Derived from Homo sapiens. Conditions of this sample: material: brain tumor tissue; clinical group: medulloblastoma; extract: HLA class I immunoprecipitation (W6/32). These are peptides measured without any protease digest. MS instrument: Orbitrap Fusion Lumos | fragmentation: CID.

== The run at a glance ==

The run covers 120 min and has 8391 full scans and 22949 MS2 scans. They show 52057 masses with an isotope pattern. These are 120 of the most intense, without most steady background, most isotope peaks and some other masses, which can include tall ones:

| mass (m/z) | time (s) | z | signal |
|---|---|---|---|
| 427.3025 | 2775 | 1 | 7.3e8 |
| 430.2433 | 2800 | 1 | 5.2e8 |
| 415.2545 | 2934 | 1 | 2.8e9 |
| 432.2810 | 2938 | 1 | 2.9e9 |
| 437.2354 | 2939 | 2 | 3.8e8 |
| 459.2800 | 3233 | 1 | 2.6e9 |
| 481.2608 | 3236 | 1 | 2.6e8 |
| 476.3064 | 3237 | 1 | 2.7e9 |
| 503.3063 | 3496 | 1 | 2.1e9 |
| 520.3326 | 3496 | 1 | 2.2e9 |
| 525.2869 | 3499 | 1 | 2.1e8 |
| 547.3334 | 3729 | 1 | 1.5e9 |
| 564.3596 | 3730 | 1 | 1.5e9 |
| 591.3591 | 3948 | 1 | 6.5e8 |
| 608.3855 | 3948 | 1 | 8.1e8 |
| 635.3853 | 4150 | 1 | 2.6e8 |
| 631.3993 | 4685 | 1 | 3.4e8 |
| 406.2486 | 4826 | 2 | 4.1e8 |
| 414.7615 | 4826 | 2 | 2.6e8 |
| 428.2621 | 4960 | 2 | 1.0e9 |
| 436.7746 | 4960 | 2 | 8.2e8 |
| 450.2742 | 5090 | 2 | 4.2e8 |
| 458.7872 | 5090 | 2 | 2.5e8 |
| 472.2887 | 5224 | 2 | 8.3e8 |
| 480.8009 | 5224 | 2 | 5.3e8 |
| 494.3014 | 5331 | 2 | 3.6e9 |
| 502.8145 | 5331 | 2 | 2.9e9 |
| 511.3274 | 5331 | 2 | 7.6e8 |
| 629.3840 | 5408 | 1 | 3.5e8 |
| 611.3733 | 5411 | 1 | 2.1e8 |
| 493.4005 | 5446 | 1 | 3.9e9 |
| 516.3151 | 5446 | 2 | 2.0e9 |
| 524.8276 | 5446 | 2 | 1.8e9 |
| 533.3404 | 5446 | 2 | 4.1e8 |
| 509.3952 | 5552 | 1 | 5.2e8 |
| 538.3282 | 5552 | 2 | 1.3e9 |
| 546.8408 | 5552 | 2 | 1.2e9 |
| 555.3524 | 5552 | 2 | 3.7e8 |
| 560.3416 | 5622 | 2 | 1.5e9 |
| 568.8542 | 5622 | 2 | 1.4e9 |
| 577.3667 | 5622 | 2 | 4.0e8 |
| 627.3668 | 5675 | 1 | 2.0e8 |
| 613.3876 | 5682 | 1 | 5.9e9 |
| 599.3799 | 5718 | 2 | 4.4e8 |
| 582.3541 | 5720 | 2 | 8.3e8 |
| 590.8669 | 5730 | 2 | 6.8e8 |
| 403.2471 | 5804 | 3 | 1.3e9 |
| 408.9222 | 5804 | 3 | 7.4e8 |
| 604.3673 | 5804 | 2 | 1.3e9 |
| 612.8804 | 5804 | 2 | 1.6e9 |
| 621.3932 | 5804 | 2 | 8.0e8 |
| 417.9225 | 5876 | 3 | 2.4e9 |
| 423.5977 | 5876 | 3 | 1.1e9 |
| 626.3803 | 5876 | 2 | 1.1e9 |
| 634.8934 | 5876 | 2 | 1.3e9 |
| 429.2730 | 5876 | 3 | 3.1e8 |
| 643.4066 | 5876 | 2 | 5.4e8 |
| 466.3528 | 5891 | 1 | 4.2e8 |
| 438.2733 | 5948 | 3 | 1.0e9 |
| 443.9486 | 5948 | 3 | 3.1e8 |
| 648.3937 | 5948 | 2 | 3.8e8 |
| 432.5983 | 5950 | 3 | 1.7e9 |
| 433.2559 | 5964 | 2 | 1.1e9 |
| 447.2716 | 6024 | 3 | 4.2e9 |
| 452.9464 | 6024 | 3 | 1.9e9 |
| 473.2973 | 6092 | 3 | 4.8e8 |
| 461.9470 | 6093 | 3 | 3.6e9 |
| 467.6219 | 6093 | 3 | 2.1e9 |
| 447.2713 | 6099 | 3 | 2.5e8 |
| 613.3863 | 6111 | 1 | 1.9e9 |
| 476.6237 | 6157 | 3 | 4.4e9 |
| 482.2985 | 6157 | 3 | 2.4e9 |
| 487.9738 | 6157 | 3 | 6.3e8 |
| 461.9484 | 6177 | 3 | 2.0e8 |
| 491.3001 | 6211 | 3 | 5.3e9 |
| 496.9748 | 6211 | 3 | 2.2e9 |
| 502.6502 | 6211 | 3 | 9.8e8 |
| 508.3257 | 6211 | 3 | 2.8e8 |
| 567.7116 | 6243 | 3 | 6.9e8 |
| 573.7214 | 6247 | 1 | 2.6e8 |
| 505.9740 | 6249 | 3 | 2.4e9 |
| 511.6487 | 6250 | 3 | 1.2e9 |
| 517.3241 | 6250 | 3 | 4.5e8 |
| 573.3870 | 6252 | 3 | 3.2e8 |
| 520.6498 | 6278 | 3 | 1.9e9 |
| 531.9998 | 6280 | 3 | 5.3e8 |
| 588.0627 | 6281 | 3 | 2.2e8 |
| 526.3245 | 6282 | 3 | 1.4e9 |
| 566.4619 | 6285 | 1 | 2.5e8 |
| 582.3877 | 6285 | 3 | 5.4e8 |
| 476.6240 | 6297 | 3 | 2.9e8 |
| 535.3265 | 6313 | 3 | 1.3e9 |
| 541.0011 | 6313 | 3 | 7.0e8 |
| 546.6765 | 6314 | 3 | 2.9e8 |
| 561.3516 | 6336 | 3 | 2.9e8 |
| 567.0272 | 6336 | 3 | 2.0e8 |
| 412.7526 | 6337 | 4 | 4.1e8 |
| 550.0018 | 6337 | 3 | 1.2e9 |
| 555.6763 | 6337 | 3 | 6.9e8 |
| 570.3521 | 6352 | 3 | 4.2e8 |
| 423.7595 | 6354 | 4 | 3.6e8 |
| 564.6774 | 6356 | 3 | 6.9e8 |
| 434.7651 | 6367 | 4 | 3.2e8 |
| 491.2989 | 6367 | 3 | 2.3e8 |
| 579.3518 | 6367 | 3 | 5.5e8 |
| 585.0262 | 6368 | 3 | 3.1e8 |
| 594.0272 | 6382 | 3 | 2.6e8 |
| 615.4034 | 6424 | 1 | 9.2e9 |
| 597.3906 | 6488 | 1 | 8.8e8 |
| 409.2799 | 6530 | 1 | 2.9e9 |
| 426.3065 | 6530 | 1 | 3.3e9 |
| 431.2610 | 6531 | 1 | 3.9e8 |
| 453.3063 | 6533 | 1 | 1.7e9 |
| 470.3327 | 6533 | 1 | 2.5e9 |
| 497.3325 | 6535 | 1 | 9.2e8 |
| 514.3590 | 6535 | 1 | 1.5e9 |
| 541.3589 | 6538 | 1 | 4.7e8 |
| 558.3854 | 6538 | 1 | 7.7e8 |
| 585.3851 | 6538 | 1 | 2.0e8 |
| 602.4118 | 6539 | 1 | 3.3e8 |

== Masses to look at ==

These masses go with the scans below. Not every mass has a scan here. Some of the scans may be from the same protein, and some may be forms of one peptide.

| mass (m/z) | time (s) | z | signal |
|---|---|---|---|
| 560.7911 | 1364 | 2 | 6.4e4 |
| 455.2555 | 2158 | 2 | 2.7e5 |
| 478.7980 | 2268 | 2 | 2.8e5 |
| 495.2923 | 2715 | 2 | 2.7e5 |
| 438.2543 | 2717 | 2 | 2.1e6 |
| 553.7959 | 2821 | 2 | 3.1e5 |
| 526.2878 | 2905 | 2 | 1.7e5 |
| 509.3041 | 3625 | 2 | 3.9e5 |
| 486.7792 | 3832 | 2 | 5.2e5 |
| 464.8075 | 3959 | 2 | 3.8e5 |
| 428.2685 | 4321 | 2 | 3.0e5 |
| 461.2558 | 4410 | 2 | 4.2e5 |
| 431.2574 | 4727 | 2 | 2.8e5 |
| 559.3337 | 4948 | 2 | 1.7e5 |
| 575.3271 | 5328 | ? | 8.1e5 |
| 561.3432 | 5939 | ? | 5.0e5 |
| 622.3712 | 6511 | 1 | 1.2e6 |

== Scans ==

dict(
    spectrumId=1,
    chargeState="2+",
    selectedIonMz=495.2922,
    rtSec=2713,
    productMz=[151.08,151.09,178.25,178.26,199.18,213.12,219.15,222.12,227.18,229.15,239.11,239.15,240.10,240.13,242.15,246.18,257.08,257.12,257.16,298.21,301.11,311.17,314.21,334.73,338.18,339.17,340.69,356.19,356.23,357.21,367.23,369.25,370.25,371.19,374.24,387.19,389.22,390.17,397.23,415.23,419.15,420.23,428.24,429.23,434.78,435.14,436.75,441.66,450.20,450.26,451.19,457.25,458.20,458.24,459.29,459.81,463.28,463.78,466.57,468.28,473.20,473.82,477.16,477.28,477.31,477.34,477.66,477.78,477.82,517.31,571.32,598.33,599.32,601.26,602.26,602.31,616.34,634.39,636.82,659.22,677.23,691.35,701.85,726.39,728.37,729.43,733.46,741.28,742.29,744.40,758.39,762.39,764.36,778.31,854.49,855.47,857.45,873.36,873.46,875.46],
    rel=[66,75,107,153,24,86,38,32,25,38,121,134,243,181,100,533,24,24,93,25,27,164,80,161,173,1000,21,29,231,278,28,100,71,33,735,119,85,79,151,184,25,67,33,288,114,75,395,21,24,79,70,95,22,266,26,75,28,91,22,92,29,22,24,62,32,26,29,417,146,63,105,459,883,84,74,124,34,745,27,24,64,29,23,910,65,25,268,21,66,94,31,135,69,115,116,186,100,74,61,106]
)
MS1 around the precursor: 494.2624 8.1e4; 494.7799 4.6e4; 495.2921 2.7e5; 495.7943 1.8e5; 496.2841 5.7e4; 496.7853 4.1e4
Sequence: QQVFIQKV
Estimated confidence: high, 98%
Competing matches: none
Protein: BTB/POZ domain-containing protein KCTD3 (KCTD3, Q9Y597) (or a close relative)
Annotation:
* 246.18 = y2
* 374.24 = y3
* 634.39 = y5
* 733.46 = y6
* 367.23 = y6(2+)
* 257.12 = b2
* 356.19 = b3
* 616.34 = b5
* 744.40 = b6
* 436.75 = b7(2+)
* 229.15 = y2-17
* 356.23 = y3-18
* 357.21 = y3-17
* 239.11 = b2-18
* 240.10 = b2-17
* 338.18 = b3-18
* 339.17 = b3-17
* 598.33 = b5-18
* 599.32 = b5-17
* 726.39 = b6-18
* 854.49 = b7-18
* 855.47 = b7-17
* 428.24 = b7-17(2+)
* 242.15 = int. IQ
* 257.16 = int. QK
* 370.25 = int. IQK
* 389.22 = int. FIQ
* 517.31 = int. FIQK

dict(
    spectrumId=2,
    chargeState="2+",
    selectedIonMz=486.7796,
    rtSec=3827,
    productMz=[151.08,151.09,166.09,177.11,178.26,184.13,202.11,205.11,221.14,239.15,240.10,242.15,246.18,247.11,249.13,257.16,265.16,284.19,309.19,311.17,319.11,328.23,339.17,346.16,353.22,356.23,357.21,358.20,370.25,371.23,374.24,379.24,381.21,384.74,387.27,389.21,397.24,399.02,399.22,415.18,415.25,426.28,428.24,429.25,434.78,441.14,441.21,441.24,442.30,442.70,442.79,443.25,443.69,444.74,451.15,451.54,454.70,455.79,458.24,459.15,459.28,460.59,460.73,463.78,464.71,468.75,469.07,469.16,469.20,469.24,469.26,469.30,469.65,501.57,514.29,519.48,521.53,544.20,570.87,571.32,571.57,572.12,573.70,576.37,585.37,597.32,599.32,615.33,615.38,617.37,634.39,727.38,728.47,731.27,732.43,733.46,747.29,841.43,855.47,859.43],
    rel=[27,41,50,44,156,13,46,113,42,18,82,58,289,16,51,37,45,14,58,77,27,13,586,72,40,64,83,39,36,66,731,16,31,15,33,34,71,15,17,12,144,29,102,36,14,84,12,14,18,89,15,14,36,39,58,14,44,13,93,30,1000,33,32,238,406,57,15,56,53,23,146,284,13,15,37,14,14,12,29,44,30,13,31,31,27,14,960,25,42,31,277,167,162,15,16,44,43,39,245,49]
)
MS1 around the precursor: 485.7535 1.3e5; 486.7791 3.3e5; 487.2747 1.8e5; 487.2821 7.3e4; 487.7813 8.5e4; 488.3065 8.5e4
Against scan 1, the neutral mass is about 17.03 Da lighter. Recurring here: that scan's y2, y3, y5 and y6. Shifted by that mass, divided by the ion's charge: scan 1's b2 to 240.10, b3 to 339.17, b5 to 599.32, b6 to 727.38, b7(2+) to 428.24.
Sequence: (pyro)-QQVFIQKV
Estimated confidence: high, 99%
Competing matches: none
Protein: BTB/POZ domain-containing protein KCTD3 (KCTD3, Q9Y597) (or a close relative)
Annotation:
* 246.18 = y2
* 374.24 = y3
* 634.39 = y5
* 733.46 = y6
* 240.10 = b2
* 339.17 = b3
* 599.32 = b5
* 727.38 = b6
* 855.47 = b7
* 428.24 = b7(2+)
* 356.23 = y3-18
* 357.21 = y3-17
* 617.37 = y5-17
* 309.19 = y5-17(2+)
* 311.17 = a3
* 571.32 = a5
* 242.15 = int. IQ
* 257.16 = int. QK
* 370.25 = int. IQK

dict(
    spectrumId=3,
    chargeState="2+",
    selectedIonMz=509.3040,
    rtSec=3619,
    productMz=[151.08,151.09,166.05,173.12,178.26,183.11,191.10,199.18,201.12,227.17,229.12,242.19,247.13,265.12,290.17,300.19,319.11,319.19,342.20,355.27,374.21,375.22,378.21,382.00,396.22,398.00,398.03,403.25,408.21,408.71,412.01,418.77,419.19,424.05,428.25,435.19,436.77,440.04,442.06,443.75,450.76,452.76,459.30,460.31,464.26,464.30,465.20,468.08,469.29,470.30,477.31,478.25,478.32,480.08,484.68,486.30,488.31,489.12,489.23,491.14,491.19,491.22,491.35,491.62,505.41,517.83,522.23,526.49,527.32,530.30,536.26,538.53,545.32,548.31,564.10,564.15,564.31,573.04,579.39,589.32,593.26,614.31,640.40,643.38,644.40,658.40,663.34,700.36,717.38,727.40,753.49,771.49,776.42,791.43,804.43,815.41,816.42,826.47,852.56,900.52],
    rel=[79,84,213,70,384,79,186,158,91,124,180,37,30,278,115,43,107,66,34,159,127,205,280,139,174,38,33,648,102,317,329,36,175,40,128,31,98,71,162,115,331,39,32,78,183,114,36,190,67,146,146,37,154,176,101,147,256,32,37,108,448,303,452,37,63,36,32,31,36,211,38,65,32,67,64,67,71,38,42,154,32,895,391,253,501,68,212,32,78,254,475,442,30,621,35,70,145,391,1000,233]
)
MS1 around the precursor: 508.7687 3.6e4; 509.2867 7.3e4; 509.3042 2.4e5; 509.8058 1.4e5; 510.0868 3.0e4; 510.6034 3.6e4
Sequence: KIIDGLLVM(ox)
Estimated confidence: high, 98%
Competing matches: none
Protein: Peptidyl-prolyl cis-trans isomerase H (PPIH, O43447)
Annotation:
* 166.05 = y1
* 265.12 = y2
* 378.21 = y3
* 548.31 = y5
* 663.34 = y6
* 776.42 = y7
* 242.19 = b2
* 355.27 = b3
* 470.30 = b4
* 527.32 = b5
* 640.40 = b6
* 753.49 = b7
* 852.56 = b8
* 477.31 = prec-64(2+)
Likely also present: SLVQGELVTA (2+), giving y2 191.10, b2 201.12, y3 290.17, b3 300.19, y4 403.25, b4 428.25, y6 589.32, b6 614.31, y7 717.38, b7 727.40, b8 826.47

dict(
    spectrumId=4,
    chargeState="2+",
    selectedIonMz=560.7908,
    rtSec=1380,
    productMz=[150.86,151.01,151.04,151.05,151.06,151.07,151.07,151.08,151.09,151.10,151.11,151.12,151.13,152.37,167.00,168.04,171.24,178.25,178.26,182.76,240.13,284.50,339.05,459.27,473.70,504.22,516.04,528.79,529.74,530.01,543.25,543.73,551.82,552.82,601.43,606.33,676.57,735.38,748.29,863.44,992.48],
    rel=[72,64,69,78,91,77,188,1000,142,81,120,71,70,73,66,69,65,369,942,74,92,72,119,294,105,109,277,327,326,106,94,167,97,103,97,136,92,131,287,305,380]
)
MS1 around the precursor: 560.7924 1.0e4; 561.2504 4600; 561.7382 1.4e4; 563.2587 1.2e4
Sequence: KEQEFAARAA
Estimated confidence: high, 99%
Competing matches: none
Protein: Band 4.1-like protein 3 (EPB41L3, Q9Y2J2)
Annotation:
* 459.27 = y5
* 606.33 = y6
* 735.38 = y7
* 863.44 = y8
* 992.48 = y9
* 240.13 = b2-18

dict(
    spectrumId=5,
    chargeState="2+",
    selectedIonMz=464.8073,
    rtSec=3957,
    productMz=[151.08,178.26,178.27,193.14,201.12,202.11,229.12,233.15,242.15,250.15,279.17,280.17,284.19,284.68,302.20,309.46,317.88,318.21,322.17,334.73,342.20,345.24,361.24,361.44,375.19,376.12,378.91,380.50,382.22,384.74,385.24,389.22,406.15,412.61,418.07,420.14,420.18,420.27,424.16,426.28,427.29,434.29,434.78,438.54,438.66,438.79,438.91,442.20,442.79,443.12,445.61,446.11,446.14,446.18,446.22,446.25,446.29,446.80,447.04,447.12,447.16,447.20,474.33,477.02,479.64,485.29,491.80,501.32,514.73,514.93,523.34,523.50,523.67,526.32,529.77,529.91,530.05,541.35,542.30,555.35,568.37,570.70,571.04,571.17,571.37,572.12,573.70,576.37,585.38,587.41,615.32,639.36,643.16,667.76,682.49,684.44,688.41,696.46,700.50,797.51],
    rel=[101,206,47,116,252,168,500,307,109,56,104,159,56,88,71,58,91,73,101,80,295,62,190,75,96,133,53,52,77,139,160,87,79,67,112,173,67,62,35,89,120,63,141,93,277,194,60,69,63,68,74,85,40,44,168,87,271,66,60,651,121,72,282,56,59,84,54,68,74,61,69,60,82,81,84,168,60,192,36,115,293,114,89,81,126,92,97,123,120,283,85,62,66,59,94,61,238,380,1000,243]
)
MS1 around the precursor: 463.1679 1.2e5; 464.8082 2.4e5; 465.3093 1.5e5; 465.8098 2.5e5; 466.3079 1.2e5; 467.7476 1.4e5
Sequence: VELILKTI
Estimated confidence: high, 98%
Competing matches: none
Protein: ARF GTPase-activating protein GIT2 (GIT2, Q14161)
Annotation:
* 233.15 = y2
* 361.24 = y3
* 474.33 = y4
* 587.41 = y5
* 700.50 = y6
* 229.12 = b2
* 342.20 = b3
* 568.37 = b5
* 696.46 = b6
* 797.51 = b7
* 682.49 = y6-18
* 201.12 = a2

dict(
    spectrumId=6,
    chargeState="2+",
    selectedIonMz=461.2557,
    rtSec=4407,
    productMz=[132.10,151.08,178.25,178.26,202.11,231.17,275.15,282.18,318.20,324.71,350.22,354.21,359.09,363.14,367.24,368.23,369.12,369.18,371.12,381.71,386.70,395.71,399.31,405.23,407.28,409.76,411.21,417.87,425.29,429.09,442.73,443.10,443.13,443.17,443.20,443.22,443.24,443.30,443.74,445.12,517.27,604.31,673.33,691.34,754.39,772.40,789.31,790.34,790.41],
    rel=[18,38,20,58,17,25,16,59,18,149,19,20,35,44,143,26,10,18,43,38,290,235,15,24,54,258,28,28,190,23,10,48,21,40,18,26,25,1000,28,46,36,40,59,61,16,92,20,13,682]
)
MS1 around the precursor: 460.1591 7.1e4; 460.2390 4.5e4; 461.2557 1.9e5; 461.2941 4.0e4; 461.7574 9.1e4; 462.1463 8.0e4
Sequence: QQFLSSVI
Estimated confidence: high, 98%
Competing matches: none
Protein: 26S proteasome non-ATPase regulatory subunit 1 (PSMD1, Q99460)
Annotation:
* 132.10 = y1
* 231.17 = y2
* 318.20 = y3
* 405.23 = y4
* 517.27 = b4
* 604.31 = b5
* 691.34 = b6
* 790.41 = b7
* 673.33 = b6-18
* 772.40 = b7-18

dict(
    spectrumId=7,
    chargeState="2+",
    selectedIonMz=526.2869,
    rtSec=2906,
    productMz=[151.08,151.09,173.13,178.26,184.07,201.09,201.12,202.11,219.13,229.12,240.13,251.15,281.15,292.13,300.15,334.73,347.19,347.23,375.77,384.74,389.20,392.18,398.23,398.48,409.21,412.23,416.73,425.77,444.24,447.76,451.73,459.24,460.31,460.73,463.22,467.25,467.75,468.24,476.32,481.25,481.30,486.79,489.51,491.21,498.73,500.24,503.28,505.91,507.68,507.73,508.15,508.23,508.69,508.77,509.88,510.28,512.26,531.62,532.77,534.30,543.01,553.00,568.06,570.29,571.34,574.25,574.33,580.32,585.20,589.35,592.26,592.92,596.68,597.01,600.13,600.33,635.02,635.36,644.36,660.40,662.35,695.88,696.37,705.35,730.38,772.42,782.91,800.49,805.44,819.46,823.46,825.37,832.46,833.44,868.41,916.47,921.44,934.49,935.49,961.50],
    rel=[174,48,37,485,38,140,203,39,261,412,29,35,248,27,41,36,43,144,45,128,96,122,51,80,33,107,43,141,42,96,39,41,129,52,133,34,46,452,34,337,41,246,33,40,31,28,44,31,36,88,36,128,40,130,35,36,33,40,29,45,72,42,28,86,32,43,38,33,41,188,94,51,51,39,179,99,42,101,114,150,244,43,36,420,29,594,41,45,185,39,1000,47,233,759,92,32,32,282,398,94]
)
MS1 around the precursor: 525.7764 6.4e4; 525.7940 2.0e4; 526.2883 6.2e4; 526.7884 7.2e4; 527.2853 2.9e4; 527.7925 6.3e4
Sequence: VEYAELKTV
Estimated confidence: high, 99%
Competing matches: none
Protein: Cytoplasmic FMR1-interacting protein 1 (CYFIP1, Q7L576)
Annotation:
* 219.13 = y2
* 347.23 = y3
* 460.31 = y4
* 589.35 = y5
* 660.40 = y6
* 823.46 = y7
* 412.23 = y7(2+)
* 229.12 = b2
* 392.18 = b3
* 463.22 = b4
* 592.26 = b5
* 705.35 = b6
* 833.44 = b7
* 934.49 = b8
* 467.75 = b8(2+)
* 571.34 = y5-18
* 805.44 = y7-18
* 468.24 = y8-17(2+)
* 574.25 = b5-18
* 916.47 = b8-18
* 459.24 = b8-17(2+)
* 201.12 = a2
* 201.09 = int. AE
Likely also present: KEYLQGLEA (2+), giving y4 389.20, b4 534.30, b5 662.35, b7 832.46, b8 961.50

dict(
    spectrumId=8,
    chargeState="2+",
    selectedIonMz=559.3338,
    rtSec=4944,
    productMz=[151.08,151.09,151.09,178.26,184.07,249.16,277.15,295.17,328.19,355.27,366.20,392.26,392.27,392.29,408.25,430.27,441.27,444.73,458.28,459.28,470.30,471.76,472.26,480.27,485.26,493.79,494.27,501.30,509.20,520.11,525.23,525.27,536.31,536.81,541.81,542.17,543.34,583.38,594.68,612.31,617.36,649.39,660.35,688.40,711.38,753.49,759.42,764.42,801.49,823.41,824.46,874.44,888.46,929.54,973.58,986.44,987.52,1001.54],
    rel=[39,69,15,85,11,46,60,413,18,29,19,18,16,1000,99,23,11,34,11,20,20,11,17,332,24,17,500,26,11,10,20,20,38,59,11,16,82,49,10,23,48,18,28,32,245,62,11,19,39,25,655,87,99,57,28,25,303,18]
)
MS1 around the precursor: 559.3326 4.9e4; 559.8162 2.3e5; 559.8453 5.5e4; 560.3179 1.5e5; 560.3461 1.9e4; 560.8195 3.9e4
Sequence: KLFDLALQGL
Estimated confidence: fairly high, 90%
Competing matches: none
Protein: Cytoplasmic FMR1-interacting protein 1 (CYFIP1, Q7L576)
Annotation:
* 430.27 = y4
* 501.30 = y5
* 617.36 = b5
* 688.40 = b6
* 801.49 = b7
* 929.54 = b8
* 493.79 = b9(2+)
Likely also present: FVHDLVLYL (2+), giving y2 295.17, y3 408.25, b5 612.31, b6 711.38, b7 824.46, b8 987.52

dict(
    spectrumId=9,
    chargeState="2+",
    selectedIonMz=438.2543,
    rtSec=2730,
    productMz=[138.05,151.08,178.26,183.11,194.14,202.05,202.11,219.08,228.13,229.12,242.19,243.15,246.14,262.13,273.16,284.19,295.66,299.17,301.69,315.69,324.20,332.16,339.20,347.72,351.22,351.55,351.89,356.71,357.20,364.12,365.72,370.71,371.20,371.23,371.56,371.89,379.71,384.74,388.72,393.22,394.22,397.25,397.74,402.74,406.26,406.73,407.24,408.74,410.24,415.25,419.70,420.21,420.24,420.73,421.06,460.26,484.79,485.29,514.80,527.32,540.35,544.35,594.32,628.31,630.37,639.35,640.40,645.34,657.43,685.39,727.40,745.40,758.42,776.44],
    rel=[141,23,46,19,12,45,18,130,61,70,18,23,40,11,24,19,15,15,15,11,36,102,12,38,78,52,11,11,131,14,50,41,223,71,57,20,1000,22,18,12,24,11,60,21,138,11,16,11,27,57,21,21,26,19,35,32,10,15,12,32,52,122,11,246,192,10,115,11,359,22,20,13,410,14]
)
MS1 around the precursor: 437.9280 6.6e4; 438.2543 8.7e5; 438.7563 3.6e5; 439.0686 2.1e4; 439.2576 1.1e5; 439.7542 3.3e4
Sequence: AM(ox)IKGLQV
Estimated confidence: high, 99%
Competing matches: none
Protein: Cytoplasmic FMR1-interacting protein 1 (CYFIP1, Q7L576) (or a close relative)
Annotation:
* 246.14 = y2
* 544.35 = y5
* 657.43 = y6
* 402.74 = y7(2+)
* 219.08 = b2
* 332.16 = b3
* 460.26 = b4
* 630.37 = b6
* 315.69 = b6(2+)
* 758.42 = b7
* 379.71 = b7(2+)
* 228.13 = y2-18
* 229.12 = y2-17
* 527.32 = y5-17
* 640.40 = y6-17
* 394.22 = y7-17(2+)
* 370.71 = b7-18(2+)
* 371.20 = b7-17(2+)
* 406.26 = prec-64(2+)
* 242.19 = int. IK
* 299.17 = int. GLQ

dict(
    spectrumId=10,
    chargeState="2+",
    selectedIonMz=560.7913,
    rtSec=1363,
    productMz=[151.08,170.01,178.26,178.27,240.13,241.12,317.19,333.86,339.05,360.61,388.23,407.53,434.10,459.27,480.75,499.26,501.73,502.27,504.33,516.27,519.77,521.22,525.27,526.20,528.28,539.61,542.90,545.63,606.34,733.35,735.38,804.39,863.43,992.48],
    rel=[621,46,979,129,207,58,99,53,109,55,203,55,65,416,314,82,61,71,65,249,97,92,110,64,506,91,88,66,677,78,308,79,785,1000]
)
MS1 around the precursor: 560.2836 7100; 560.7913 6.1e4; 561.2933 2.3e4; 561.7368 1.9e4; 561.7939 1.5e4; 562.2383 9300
Same precursor as scan 4 and at about the same time. The peaks in common include scan 4's y5, y6, y7, y8 and y9.
Sequence: KEQEFAARAA
Estimated confidence: high, 99%
Competing matches: none
Protein: Band 4.1-like protein 3 (EPB41L3, Q9Y2J2)
Annotation:
* 317.19 = y3
* 388.23 = y4
* 459.27 = y5
* 606.34 = y6
* 735.38 = y7
* 863.43 = y8
* 992.48 = y9
* 733.35 = b6
* 804.39 = b7
* 480.75 = b8(2+)
* 516.27 = b9(2+)
* 240.13 = b2-18
* 241.12 = b2-17

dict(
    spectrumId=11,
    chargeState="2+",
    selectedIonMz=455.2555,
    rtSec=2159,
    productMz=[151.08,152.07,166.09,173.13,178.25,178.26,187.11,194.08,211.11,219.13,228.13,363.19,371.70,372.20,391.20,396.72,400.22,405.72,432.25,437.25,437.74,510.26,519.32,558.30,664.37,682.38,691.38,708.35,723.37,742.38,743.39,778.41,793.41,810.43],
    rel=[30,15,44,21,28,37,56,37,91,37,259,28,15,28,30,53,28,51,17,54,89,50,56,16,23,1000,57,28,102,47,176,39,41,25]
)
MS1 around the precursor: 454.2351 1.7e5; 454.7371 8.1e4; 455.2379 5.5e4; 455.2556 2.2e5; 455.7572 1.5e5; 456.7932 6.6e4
Sequence: VQYKATSL
Estimated confidence: high, 99%
Competing matches: none
Protein: RNA polymerase II-associated factor 1 homolog (PAF1, Q8N7H5)
Annotation:
* 219.13 = y2
* 519.32 = y5
* 682.38 = y6
* 810.43 = y7
* 405.72 = y7(2+)
* 228.13 = b2
* 391.20 = b3
* 691.38 = b6
* 778.41 = b7
* 664.37 = y6-18
* 793.41 = y7-17
* 396.72 = y7-18(2+)
* 211.11 = b2-17

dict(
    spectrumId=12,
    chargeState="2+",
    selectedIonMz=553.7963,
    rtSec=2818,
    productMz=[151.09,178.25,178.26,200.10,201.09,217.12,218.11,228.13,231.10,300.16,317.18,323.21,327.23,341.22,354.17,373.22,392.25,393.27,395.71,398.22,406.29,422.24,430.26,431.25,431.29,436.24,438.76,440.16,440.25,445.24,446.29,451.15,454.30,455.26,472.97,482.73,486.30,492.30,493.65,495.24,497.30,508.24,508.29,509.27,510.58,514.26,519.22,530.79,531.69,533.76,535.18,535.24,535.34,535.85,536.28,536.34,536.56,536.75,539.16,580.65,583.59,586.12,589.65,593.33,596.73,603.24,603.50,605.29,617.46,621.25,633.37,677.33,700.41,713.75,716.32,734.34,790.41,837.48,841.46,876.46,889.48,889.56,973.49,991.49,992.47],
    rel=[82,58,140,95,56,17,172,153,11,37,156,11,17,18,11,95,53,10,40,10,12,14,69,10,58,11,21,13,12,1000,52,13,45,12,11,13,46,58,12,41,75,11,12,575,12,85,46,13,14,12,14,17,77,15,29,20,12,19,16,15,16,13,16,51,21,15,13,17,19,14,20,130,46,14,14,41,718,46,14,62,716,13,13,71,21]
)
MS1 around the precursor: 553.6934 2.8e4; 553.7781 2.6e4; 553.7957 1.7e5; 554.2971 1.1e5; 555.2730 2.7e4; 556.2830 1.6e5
Sequence: REEVYIVQA
Estimated confidence: high, 99%
Competing matches: none
Protein: Guanine nucleotide exchange factor DBS (MCF2L, O15068)
Annotation:
* 218.11 = y2
* 317.18 = y3
* 430.26 = y4
* 593.33 = y5
* 514.26 = b4
* 677.33 = b5
* 790.41 = b6
* 395.71 = b6(2+)
* 889.48 = b7
* 445.24 = b7(2+)
* 509.27 = b8(2+)
* 200.10 = y2-18
* 201.09 = y2-17
* 300.16 = y3-17
* 436.24 = b7-18(2+)
* 228.13 = int. VQ
* 341.22 = int. IVQ

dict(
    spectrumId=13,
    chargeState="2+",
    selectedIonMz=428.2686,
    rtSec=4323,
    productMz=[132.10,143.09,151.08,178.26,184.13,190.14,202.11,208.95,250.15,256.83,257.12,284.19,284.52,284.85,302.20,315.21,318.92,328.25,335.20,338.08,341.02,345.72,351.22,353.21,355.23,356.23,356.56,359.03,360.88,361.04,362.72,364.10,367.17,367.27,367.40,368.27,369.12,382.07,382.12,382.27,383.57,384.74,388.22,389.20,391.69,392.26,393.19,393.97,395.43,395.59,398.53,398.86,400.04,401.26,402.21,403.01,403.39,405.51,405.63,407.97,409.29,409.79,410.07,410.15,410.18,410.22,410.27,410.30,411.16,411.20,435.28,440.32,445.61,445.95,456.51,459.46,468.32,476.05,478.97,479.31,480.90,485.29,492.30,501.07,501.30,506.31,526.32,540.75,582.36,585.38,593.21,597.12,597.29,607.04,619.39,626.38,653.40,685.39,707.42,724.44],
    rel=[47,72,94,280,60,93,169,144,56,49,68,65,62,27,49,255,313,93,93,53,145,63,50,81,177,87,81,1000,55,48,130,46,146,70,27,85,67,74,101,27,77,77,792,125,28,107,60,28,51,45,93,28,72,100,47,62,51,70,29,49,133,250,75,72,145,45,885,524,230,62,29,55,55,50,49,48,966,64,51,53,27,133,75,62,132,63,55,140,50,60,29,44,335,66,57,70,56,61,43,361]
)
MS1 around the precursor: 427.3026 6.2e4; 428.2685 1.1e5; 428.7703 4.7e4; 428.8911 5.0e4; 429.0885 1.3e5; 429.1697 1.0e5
Sequence: AVALINAAI
Estimated confidence: fairly high, 95%
Competing matches: none
Protein: Ras GTPase-activating-like protein IQGAP1 (IQGAP1, P46940)
Annotation:
* 132.10 = y1
* 388.22 = y4
* 501.30 = y5
* 355.23 = b4
* 468.32 = b5
* 582.36 = b6
* 653.40 = b7
* 724.44 = b8
* 707.42 = b8-17
* 440.32 = a5
* 257.12 = int. NAA

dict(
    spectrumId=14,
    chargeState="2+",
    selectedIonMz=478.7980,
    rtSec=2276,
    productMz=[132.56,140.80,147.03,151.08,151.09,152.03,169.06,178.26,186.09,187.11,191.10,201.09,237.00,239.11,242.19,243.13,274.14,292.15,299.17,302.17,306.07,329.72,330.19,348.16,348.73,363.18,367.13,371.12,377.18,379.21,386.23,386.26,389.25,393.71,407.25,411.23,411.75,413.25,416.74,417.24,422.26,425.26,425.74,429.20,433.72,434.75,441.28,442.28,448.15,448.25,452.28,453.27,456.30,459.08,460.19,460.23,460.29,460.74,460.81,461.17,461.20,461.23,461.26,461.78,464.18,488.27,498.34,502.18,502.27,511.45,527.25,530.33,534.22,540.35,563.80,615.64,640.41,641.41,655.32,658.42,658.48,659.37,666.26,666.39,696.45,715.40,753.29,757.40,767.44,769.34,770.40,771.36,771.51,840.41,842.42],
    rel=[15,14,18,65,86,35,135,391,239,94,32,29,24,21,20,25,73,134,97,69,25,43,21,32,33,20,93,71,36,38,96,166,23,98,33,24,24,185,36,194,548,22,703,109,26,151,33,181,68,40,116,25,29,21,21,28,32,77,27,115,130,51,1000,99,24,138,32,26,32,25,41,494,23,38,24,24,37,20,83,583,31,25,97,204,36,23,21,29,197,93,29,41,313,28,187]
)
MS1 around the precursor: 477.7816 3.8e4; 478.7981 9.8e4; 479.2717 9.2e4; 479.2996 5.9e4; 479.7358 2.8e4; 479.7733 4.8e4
Sequence: GQIKLREI
Estimated confidence: high, 99%
Competing matches: none
Protein: Origin recognition complex subunit 3 (ORC3, Q9UBD5)
Annotation:
* 417.24 = y3
* 530.33 = y4
* 658.42 = y5
* 329.72 = y5(2+)
* 771.51 = y6
* 386.26 = y6(2+)
* 186.09 = b2
* 299.17 = b3
* 540.35 = b5
* 696.45 = b6
* 348.73 = b6(2+)
* 413.25 = b7(2+)
* 243.13 = y2-18
* 640.41 = y5-18
* 441.28 = y7-18(2+)
* 169.06 = b2-17

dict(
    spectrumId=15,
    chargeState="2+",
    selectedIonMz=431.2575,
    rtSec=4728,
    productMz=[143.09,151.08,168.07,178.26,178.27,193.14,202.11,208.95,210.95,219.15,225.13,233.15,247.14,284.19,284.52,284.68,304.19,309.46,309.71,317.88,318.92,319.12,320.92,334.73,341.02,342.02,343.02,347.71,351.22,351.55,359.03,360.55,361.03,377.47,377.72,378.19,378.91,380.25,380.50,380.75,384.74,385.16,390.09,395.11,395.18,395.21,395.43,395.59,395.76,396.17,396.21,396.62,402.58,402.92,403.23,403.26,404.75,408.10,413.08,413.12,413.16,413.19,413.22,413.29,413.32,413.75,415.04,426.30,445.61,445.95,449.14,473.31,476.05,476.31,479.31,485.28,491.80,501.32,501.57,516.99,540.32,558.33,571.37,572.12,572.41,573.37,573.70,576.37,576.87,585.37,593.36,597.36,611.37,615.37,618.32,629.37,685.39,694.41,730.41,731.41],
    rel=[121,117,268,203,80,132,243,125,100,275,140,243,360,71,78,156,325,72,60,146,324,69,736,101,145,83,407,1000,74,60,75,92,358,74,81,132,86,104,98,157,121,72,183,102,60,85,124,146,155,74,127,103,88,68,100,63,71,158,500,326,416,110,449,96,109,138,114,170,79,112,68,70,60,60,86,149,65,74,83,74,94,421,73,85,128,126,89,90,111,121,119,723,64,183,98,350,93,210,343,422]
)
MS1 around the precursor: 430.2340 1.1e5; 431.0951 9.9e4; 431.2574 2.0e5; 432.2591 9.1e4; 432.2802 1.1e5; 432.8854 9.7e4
Sequence: VFPTIATI
Estimated confidence: fairly high, 90%
Competing matches: none
Protein: E3 ubiquitin-protein ligase MARCHF5 (MARCHF5, Q9NX47)
Annotation:
* 233.15 = y2
* 304.19 = y3
* 615.37 = y6
* 247.14 = b2
* 558.33 = b5
* 629.37 = b6
* 730.41 = b7
* 597.36 = y6-18
* 540.32 = b5-18
* 219.15 = a2

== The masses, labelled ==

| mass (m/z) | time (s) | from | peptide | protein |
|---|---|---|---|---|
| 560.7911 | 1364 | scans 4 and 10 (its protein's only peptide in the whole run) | KEQEFAARAA | EPB41L3 (rests on one peptide) |
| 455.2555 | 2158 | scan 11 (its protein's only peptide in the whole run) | VQYKATSL | PAF1 (rests on one peptide) |
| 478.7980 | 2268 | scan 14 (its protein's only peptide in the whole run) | GQIKLREI | ORC3 (rests on one peptide) |
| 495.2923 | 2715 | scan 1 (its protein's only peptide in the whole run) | QQVFIQKV | KCTD3 (or a close relative) (rests on one peptide) |
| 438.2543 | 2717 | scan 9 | AM(ox)IKGLQV | CYFIP1 (or a close relative) |
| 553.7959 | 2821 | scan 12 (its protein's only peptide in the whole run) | REEVYIVQA | MCF2L (rests on one peptide) |
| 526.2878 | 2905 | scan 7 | VEYAELKTV | CYFIP1 |
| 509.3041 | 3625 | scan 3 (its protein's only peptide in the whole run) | KIIDGLLVM(ox) | PPIH (rests on one peptide) |
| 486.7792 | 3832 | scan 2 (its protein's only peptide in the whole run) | (pyro)-QQVFIQKV | KCTD3 (or a close relative) (rests on one peptide) |
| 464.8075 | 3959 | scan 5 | VELILKTI | GIT2 |
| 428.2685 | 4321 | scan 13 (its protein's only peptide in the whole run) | AVALINAAI | IQGAP1 (rests on one peptide) |
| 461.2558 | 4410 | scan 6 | QQFLSSVI | PSMD1 |
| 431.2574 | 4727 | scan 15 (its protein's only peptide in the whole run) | VFPTIATI | MARCHF5 (rests on one peptide) |
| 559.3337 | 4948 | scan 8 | KLFDLALQGL | CYFIP1 |
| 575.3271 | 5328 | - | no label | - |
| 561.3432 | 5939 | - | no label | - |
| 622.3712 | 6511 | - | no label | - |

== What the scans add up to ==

- Scans 7, 8 and 9: 3 peptides of Cytoplasmic FMR1-interacting protein 1 (CYFIP1, Q7L576). These scans cover residues 389-398, 456-463 and 984-992 of its 1253 residues. 1 of the peptides could also come from a close relative.